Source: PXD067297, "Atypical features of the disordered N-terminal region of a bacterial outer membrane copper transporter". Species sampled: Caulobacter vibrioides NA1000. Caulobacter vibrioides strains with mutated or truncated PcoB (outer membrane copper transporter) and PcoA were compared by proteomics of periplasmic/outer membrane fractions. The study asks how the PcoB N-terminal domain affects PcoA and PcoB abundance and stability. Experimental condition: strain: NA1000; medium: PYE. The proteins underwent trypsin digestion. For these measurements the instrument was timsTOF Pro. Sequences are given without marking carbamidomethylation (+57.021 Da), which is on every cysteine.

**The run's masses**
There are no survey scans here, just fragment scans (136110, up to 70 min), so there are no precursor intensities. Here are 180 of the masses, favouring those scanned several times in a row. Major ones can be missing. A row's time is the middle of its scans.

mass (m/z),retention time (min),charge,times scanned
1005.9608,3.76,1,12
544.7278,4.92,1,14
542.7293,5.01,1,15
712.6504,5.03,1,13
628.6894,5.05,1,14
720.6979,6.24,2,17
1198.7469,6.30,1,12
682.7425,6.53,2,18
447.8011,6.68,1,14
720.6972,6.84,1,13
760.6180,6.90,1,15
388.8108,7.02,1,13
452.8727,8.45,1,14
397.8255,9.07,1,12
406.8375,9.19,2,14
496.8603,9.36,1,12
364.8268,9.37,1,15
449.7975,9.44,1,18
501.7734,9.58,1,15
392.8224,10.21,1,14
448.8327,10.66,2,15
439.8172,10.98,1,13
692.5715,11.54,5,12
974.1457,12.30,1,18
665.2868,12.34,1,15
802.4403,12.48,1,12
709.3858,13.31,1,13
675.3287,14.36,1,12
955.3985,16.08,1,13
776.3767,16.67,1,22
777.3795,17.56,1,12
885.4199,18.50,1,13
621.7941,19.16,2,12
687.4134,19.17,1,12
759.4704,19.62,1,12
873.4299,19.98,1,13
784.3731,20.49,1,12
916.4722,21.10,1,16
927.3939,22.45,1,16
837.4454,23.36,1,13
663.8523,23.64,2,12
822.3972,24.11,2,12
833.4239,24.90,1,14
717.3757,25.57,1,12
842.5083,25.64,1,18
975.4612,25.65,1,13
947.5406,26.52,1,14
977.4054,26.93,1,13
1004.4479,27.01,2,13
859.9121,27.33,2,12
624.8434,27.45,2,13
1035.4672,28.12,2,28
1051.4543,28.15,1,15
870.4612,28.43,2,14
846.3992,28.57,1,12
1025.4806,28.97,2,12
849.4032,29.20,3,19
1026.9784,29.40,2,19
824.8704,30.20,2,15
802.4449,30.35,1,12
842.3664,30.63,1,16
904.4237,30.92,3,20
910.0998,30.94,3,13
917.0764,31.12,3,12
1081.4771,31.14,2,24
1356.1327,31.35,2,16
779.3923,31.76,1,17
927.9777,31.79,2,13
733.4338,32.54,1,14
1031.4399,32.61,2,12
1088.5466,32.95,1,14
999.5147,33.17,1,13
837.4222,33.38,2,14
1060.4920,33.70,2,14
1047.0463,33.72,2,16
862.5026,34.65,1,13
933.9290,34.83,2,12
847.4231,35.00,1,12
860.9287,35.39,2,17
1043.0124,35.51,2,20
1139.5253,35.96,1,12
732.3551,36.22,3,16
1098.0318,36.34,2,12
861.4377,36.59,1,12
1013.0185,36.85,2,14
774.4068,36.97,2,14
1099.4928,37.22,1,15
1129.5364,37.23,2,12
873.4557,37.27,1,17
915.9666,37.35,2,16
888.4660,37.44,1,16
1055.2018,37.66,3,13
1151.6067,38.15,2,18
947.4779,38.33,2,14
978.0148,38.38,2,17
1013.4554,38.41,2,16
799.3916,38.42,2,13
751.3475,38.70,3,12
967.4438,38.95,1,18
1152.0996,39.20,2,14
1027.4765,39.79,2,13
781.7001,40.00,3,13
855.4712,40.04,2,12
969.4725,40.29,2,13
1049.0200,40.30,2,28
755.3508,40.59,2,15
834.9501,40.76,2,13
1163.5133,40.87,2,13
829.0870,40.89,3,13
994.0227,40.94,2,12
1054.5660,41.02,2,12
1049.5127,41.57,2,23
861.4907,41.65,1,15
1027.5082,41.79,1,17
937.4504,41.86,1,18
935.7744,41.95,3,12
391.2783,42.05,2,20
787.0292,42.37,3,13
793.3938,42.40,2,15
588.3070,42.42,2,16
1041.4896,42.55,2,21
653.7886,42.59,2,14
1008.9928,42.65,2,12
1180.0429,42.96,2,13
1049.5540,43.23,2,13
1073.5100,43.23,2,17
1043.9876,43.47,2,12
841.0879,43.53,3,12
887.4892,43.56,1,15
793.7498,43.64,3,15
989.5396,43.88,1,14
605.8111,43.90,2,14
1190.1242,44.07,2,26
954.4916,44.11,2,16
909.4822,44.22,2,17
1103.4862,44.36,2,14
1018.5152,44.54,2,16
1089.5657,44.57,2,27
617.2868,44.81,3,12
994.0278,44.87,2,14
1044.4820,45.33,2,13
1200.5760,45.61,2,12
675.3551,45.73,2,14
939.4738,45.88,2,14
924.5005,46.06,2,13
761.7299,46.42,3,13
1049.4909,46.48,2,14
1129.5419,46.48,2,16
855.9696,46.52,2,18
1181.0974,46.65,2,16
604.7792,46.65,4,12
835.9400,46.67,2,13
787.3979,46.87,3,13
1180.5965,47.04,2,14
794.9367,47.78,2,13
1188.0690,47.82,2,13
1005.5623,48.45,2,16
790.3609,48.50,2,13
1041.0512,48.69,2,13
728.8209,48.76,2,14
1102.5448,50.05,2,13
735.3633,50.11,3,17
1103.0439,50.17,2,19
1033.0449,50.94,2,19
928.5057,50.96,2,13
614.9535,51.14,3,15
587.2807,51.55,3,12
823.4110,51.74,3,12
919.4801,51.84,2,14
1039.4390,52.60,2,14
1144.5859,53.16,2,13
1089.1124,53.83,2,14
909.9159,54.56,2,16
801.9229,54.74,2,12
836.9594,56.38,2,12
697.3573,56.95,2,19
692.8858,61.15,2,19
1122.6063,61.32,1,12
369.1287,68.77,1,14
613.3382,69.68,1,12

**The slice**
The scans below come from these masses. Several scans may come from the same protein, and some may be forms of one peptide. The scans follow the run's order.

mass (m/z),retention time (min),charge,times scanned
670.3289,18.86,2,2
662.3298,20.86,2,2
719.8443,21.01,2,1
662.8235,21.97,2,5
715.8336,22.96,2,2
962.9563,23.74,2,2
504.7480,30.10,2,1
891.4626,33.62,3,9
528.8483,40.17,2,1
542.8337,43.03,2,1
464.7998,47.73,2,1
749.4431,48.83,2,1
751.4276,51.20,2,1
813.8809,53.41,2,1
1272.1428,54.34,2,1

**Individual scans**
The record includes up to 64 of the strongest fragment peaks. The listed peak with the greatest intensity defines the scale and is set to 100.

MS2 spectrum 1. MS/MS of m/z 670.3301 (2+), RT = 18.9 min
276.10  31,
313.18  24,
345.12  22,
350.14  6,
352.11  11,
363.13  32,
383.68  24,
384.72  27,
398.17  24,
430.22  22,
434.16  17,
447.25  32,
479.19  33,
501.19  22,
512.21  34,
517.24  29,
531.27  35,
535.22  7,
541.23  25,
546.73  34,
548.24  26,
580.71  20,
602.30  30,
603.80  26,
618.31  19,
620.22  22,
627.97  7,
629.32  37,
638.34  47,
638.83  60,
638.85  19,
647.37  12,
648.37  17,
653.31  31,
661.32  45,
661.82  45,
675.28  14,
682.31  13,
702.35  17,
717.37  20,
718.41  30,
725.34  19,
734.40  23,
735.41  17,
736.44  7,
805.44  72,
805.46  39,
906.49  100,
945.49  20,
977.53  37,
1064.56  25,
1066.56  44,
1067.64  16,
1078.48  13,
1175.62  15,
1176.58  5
Proposed peptide: M(ox)QSATASSLNSVK
Match probability: 99%
Other possibilities: none
Source protein: Flagellin FljL (fljL, P18914)
Explained peaks: 276.10 = b2; 345.12 = b3-18; 363.13 = b3; 430.22 = y4-17; 434.16 = b4; 447.25 = y4; 535.22 = b5; 647.37 = y6; 661.32 = parent-18^2; 661.82 = parent-17^2; 675.28 = b7-18; 717.37 = y7-17; 734.40 = y7; 805.44 = y8; 906.49 = y9; 977.53 = y10; 1064.56 = y11

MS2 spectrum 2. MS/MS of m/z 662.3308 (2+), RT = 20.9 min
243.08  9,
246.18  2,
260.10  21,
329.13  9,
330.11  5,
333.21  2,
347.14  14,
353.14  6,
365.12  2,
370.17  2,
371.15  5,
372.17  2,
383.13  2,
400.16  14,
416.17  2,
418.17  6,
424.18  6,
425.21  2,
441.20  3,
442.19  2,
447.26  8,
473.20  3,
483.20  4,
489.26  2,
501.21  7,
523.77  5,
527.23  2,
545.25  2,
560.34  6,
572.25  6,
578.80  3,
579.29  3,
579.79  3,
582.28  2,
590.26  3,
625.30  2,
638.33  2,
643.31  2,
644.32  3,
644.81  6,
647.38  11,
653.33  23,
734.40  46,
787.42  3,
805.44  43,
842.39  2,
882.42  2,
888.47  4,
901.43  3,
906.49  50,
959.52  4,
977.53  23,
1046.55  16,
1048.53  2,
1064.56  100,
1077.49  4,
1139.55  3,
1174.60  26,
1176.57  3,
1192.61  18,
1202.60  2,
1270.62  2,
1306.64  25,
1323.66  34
Against scan 1, this peptide measures about 16.00 Da lighter. The peaks in common include that scan's y4, y6, y7, y8, y9, y10 and y11. Shifted by that mass: scan 1's b2 to 260.10, b3 to 347.14, b4 to 418.17.
Proposed peptide: MQSATASSLNSVK
Match probability: 99%
Other possibilities: none
Source protein: Flagellin FljL (fljL, P18914)
Explained peaks: 243.08 = b2-17; 246.18 = y2; 260.10 = b2; 329.13 = b3-18; 330.11 = b3-17; 333.21 = y3; 347.14 = b3; 400.16 = b4-18; 418.17 = b4; 447.26 = y4; 489.26 = y10^2; 501.21 = b5-18; 523.77 = y11-18^2; 560.34 = y5; 572.25 = b6-18; 590.26 = b6; 647.38 = y6; 653.33 = parent-18^2; 734.40 = y7; 787.42 = y8-18; 805.44 = y8; 888.47 = y9-18; 906.49 = y9; 959.52 = y10-18; 977.53 = y10; 1046.55 = y11-18; 1064.56 = y11; 1174.60 = y12-18; 1192.61 = y12; 1323.66 = parent

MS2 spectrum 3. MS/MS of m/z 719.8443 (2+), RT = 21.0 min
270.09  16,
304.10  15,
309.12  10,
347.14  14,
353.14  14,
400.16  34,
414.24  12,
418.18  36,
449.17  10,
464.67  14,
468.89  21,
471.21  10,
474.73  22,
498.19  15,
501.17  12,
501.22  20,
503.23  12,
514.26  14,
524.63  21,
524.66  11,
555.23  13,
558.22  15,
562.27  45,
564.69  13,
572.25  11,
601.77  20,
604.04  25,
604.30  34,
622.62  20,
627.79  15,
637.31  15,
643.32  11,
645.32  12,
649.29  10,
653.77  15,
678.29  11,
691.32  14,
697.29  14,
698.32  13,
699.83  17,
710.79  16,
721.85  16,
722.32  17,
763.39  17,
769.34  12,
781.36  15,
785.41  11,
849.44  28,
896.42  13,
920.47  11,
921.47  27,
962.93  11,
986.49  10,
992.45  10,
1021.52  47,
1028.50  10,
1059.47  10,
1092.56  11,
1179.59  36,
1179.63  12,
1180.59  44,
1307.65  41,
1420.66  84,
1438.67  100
Against scan 2, this peptide measures about 115.03 Da heavier. Shared peaks include scan 2's b3 and b4. Moved by the same mass: that scan's y4 to 562.27 (y5 here), y7 to 849.44 (y8 here), y8 to 920.47 (y9 here), y9 to 1021.52 (y10 here), y10 to 1092.56 (y11 here).
Proposed peptide: MQSATASSLNSVKD
Match probability: 99%
Other possibilities: none
Source protein: Flagellin FljL (fljL, P18914)
Explained peaks: 347.14 = b3; 400.16 = b4-18; 414.24 = internal-LNSV; 418.18 = b4; 501.22 = b5-18; 562.27 = y5; 572.25 = b6-18; 645.32 = y13-18^2; 849.44 = y8; 920.47 = y9; 1021.52 = y10; 1092.56 = y11; 1179.59 = y12; 1180.59 = y12+i; 1307.65 = y13

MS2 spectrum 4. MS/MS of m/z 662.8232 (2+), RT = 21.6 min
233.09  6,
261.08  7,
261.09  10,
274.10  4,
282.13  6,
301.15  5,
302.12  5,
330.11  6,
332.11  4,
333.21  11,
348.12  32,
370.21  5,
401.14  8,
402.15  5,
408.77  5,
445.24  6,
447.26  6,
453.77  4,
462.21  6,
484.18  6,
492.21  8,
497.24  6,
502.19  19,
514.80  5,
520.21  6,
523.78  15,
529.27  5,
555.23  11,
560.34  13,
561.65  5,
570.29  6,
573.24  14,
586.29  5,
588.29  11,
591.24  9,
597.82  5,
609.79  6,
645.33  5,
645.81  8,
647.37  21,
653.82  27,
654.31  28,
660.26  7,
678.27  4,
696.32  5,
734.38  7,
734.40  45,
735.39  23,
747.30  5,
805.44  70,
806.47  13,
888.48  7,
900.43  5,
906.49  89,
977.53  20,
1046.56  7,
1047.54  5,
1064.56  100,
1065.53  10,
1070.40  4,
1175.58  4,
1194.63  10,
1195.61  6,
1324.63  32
Compared with scan 2, this peptide measures about 0.98 Da heavier. Shared peaks include scan 2's y4, y5, y6, y7, y8, y9, y10 and y11. Moved by the same mass: that scan's b2 to 261.09, b3 to 348.12, b6 to 591.24.
Proposed peptide: MQ(deam)SATASSLNSVK
Match probability: 98%
Other possibilities: none
Source protein: Flagellin FljL (fljL, P18914)
Explained peaks: 261.09 = b2; 301.15 = internal-NSV; 330.11 = b3-18; 333.21 = y3; 348.12 = b3; 447.26 = y4; 492.21 = a5; 502.19 = b5-18; 520.21 = b5; 523.78 = y11-18^2; 560.34 = y5; 573.24 = b6-18; 588.29 = y12-18^2; 591.24 = b6; 647.37 = y6; 653.82 = parent-18^2; 654.31 = parent-17^2; 660.26 = b7-18; 678.27 = b7; 734.40 = y7; 747.30 = b8-18; 805.44 = y8; 888.48 = y9-18; 906.49 = y9; 977.53 = y10; 1064.56 = y11; 1175.58 = y12-18; 1324.63 = parent

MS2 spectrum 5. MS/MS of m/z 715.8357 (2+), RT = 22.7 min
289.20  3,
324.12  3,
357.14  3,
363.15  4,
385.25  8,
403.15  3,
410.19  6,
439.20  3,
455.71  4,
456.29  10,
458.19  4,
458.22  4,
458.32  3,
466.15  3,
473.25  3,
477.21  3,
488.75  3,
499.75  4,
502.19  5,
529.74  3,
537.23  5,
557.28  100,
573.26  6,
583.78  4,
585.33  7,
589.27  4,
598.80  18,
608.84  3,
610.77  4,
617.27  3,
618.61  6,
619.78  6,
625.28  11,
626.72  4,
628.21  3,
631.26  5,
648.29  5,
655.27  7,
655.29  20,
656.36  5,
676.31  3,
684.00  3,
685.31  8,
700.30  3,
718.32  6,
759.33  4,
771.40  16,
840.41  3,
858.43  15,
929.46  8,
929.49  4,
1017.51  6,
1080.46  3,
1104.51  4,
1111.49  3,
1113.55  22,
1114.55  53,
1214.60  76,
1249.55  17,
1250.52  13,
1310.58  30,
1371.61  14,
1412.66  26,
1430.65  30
Proposed peptide: TDTPSASDAEAPLR
Match probability: 99%
Other possibilities: none
Source protein: UvrABC system protein C (uvrC, Q9A4F3)
Explained peaks: 385.25 = y3; 456.29 = y4; 458.19 = internal-PSASD; 499.75 = y10-18^2; 557.28 = y11^2; 585.33 = y5; 598.80 = y12-18^2; 656.36 = y6; 771.40 = y7; 840.41 = y8-18; 858.43 = y8; 929.46 = y9; 1113.55 = y11; 1214.60 = y12

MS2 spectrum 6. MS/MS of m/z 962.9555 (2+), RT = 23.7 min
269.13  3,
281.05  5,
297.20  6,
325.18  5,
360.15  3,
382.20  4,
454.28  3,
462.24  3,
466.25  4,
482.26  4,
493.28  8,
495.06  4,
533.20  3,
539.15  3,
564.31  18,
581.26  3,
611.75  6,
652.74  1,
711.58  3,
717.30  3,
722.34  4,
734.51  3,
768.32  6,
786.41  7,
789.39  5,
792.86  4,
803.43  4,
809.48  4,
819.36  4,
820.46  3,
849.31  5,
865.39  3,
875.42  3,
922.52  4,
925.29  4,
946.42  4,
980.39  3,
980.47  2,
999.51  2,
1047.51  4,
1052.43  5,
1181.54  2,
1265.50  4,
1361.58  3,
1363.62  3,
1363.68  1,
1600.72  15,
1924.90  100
Proposed peptide: PVQPAAPAAAAPDYDEGER
Match probability: 85%
Other possibilities: none
Source protein: Pilus assembly ATPase CpaE (cpaE, A0A0H3CAK9)
Explained peaks: 297.20 = a3; 325.18 = b3; 493.28 = b5; 564.31 = b6; 768.32 = y6; 786.41 = b9-17; 803.43 = b9; 980.39 = y8; 1361.58 = y13; 1600.72 = y16; 1924.90 = parent

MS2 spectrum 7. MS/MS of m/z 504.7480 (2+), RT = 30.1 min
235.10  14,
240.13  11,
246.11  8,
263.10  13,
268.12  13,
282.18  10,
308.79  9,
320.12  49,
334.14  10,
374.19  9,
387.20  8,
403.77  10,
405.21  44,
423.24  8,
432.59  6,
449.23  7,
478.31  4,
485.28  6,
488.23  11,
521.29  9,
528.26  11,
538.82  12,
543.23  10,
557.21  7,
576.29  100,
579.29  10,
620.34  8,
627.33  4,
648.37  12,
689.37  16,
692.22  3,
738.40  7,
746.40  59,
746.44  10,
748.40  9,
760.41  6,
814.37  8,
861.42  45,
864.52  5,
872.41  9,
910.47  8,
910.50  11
Proposed peptide: FDGLAGCLR
Match probability: 99%
Other possibilities: none
Source protein: DNA (cytosine-5-)-methyltransferase (CCNA_03741, A0A0H3CFS9)
Explained peaks: 263.10 = b2; 320.12 = b3; 488.23 = y4-17; 576.29 = y5; 689.37 = y6; 746.40 = y7; 861.42 = y8

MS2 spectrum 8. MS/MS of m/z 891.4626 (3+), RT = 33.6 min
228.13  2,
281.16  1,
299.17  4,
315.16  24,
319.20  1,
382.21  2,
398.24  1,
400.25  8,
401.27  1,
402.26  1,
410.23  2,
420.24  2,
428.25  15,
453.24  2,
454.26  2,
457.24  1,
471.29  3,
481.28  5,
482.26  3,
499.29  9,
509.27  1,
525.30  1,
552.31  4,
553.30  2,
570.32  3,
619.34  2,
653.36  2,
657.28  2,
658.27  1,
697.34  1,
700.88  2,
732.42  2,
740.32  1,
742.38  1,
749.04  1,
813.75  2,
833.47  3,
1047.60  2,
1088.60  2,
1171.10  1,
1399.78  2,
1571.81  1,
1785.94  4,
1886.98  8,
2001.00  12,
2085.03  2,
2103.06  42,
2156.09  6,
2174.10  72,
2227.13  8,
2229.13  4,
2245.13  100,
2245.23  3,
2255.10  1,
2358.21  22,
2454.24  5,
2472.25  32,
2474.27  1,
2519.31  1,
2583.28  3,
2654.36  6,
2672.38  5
Proposed peptide: none found

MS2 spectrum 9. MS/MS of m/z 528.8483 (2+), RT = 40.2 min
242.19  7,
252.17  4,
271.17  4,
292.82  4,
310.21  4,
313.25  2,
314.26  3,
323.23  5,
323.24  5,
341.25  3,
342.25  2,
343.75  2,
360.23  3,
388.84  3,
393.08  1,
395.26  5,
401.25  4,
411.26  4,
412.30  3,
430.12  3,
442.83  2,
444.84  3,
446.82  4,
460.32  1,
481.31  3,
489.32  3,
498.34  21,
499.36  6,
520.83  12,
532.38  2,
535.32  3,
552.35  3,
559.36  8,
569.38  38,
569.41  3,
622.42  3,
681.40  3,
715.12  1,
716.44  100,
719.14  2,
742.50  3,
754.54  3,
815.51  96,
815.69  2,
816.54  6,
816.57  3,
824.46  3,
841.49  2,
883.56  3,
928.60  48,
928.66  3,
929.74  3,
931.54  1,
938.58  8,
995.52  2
Proposed peptide: KLVFAPILR
Match probability: 99%
Other possibilities: none
Source protein: Uracil phosphoribosyltransferase (upp, B8GYP3)
Explained peaks: 242.19 = b2; 271.17 = y2-17; 313.25 = a3; 323.24 = b3-18; 341.25 = b3; 360.23 = internal-LVF; 481.31 = y4-17; 498.34 = y4; 552.35 = y5-17; 559.36 = b5; 569.38 = y5; 716.44 = y6; 815.51 = y7; 928.60 = y8

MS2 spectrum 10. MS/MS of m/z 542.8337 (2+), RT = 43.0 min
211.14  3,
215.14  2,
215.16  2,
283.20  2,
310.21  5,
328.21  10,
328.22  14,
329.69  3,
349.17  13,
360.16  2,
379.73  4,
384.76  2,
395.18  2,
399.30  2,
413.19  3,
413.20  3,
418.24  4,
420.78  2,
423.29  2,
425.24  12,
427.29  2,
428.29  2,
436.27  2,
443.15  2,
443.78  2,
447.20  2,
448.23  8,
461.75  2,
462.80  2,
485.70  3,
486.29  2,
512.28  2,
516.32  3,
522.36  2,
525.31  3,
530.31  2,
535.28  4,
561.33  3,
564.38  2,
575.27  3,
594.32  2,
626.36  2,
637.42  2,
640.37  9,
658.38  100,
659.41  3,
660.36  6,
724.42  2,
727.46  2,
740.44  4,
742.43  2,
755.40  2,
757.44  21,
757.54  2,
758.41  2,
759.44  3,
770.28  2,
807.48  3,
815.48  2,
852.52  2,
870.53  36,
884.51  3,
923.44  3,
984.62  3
Proposed peptide: TLLVPLVDSK
Match probability: 99%
Other possibilities: none
Source protein: DNA (cytosine-5-)-methyltransferase (CCNA_03741, A0A0H3CFS9)
Explained peaks: 215.14 = b2; 310.21 = b3-18; 328.22 = b3; 329.69 = y6^2; 349.17 = y3; 423.29 = internal-LLVP; 425.24 = internal-PLVD; 427.29 = b4; 448.23 = y4; 561.33 = y5; 637.42 = b6; 640.37 = y6-18; 658.38 = y6; 757.44 = y7; 852.52 = y8-18; 870.53 = y8

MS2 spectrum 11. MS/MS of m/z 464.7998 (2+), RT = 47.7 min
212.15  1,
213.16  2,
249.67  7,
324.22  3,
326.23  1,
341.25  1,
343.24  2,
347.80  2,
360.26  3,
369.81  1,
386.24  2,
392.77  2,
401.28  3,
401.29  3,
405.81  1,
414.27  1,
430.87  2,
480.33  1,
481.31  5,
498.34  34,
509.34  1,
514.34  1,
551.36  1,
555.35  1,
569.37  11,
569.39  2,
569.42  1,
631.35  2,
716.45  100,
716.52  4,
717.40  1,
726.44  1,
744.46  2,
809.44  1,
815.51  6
Against scan 9, the neutral mass is about 128.10 Da lighter. Shared peaks include scan 9's y4, y5, y6 and y7.
Proposed peptide: LVFAPILR
Match probability: 99%
Other possibilities: none
Source protein: Uracil phosphoribosyltransferase (upp, B8GYP3)
Explained peaks: 213.16 = b2; 249.67 = y4^2; 401.28 = y3; 480.33 = y4-18; 481.31 = y4-17; 498.34 = y4; 569.37 = y5; 716.45 = y6; 815.51 = y7

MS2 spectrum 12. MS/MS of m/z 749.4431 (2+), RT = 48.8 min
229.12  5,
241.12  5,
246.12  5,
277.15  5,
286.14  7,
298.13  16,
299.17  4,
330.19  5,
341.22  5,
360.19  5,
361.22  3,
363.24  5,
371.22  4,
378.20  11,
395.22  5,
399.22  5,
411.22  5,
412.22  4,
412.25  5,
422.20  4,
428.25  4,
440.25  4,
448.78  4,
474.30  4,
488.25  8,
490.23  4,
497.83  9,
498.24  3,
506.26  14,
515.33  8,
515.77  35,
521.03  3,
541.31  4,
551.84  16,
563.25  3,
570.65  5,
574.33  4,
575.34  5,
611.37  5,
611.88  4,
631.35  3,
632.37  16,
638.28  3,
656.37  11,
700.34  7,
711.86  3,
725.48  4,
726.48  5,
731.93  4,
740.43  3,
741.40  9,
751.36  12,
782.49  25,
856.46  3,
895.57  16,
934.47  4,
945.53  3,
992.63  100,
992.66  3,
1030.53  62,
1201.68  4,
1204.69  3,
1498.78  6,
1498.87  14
Proposed peptide: YLTQPLGPLQVIR
Match probability: 99%
Other possibilities: none
Source protein: Pilus assembly ATPase CpaE (cpaE, A0A0H3CAK9)
Explained peaks: 277.15 = b2; 341.22 = internal-LQV; 360.19 = b3-18; 363.24 = y6^2; 378.20 = b3; 440.25 = internal-LTQP; 488.25 = b4-18; 506.26 = b4; 515.33 = y4; 611.37 = y11^2; 725.48 = y6; 740.43 = parent-18^2; 782.49 = y7; 895.57 = y8; 992.63 = y9; 1204.69 = y11-17

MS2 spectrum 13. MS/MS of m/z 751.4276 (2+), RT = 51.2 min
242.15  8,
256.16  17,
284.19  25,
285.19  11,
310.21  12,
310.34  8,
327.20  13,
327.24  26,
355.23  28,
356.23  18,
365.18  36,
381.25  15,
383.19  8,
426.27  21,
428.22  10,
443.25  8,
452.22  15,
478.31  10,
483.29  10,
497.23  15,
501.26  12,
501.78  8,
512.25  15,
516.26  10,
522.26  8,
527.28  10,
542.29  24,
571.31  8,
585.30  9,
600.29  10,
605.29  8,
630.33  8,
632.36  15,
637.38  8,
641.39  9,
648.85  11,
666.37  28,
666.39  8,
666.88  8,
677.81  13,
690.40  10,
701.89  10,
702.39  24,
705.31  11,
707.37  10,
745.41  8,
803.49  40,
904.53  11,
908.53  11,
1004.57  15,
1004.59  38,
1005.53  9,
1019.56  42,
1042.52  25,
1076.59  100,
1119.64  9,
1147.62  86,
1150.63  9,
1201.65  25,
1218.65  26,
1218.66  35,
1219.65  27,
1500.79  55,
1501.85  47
Proposed peptide: VALAAGDTITDLLTK
Match probability: 99%
Other possibilities: none
Source protein: Flagellin FljL (fljL, P18914)
Explained peaks: 284.19 = b3; 327.20 = internal-ALAA; 355.23 = b4; 426.27 = b5; 443.25 = internal-ITDL; 483.29 = b6; 501.78 = y9-17^2; 666.37 = y13^2; 690.40 = y6; 701.89 = y14^2; 803.49 = y7; 904.53 = y8; 1019.56 = y9; 1076.59 = y10; 1147.62 = y11; 1201.65 = y12-17; 1218.66 = y12; 1501.85 = parent

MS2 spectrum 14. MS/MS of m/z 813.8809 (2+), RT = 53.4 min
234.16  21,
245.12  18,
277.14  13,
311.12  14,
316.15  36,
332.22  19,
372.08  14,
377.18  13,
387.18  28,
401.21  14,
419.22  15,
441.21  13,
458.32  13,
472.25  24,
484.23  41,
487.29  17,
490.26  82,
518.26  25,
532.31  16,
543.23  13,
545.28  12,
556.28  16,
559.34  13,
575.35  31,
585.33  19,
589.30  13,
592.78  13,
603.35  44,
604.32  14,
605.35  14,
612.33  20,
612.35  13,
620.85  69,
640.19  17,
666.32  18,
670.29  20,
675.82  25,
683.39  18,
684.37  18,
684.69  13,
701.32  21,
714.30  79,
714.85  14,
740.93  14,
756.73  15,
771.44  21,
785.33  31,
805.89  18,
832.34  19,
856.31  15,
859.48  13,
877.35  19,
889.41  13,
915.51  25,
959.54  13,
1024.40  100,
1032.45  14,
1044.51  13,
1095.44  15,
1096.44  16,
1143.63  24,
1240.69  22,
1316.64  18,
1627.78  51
Proposed peptide: LSLFAAPASLDDDYE
Match probability: 75%
Other possibilities: none
Source protein: Pilus assembly ATPase CpaE (cpaE, A0A0H3CAK9), if the peptide is right
Explained peaks: 311.12 = y2; 532.31 = b5; 575.35 = a6; 585.33 = b6-18; 603.35 = b6; 771.44 = b8; 856.31 = y7; 1024.40 = y9; 1095.44 = y10; 1096.44 = y10+i; 1316.64 = b13

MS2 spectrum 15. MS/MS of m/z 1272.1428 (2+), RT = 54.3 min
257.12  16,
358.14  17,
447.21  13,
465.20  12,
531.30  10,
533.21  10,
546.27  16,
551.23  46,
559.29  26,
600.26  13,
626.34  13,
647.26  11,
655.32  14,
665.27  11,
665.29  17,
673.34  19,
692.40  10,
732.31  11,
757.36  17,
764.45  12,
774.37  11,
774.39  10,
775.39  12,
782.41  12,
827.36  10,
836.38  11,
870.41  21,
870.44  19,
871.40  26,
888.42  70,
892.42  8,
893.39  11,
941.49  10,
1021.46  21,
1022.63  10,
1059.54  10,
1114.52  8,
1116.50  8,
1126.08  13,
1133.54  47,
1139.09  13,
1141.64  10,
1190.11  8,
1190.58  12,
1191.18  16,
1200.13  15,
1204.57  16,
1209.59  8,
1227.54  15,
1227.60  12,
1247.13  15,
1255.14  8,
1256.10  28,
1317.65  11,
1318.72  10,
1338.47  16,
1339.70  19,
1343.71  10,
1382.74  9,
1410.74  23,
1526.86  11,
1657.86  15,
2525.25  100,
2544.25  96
Proposed peptide: MLNSINTNPGALLALQNLNSTNTE
Match probability: 90%
Other possibilities: none
Source protein: Flagellin FljL (fljL, P18914)
Explained peaks: 533.21 = y5-18; 551.23 = y5; 559.29 = b5; 647.26 = y6-18; 655.32 = b6-18; 665.27 = y6; 673.34 = b6; 757.36 = b7-17; 774.39 = b7; 870.41 = b8-18; 871.40 = b8-17; 888.42 = b8; 892.42 = y8; 1116.50 = y10-17; 1133.54 = y10; 1204.57 = y11; 1209.59 = b12-17; 1317.65 = y12; 1339.70 = b13; 1382.74 = a14; 1410.74 = b14

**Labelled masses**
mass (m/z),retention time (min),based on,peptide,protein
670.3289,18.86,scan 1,M(ox)QSATASSLNSVK,fljL
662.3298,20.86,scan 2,MQSATASSLNSVK,fljL
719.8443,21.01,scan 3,MQSATASSLNSVKD,fljL
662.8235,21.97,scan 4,MQ(deam)SATASSLNSVK,fljL
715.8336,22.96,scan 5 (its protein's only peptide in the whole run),TDTPSASDAEAPLR,uvrC (rests on one peptide)
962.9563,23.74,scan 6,PVQPAAPAAAAPDYDEGER,cpaE
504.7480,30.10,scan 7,FDGLAGCLR,DNA (cytosine-5-)-methyltransferase (A0A0H3CFS9)
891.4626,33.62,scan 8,unknown,-
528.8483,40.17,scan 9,KLVFAPILR,upp
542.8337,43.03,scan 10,TLLVPLVDSK,DNA (cytosine-5-)-methyltransferase (A0A0H3CFS9)
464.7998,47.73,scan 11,LVFAPILR,upp
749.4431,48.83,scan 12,YLTQPLGPLQVIR,cpaE
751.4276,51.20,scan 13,VALAAGDTITDLLTK,fljL
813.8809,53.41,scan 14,LSLFAAPASLDDDYE (uncertain),"cpaE, if the peptide is right"
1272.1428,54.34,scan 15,MLNSINTNPGALLALQNLNSTNTE,fljL

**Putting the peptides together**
- Scans 1, 2, 3, 4, 13 and 15: 4 peptides of Flagellin FljL (fljL, P18914). These scans cover residues 1-24, 53-66 and 77-91 of its 273 residues.
- Scans 6 and 12: 2 peptides of Pilus assembly ATPase CpaE (cpaE, A0A0H3CAK9). These scans cover residues 78-96 and 230-242 of its 517 residues. Scan 14 may belong here too.
- Scans 7 and 10: 2 peptides of DNA (cytosine-5-)-methyltransferase (CCNA_03741, A0A0H3CFS9). These scans cover residues 283-291 and 358-367 of its 374 residues.
- Scans 9 and 11: 2 peptides of Uracil phosphoribosyltransferase (upp, B8GYP3). These scans cover residues 71-79 of its 209 residues.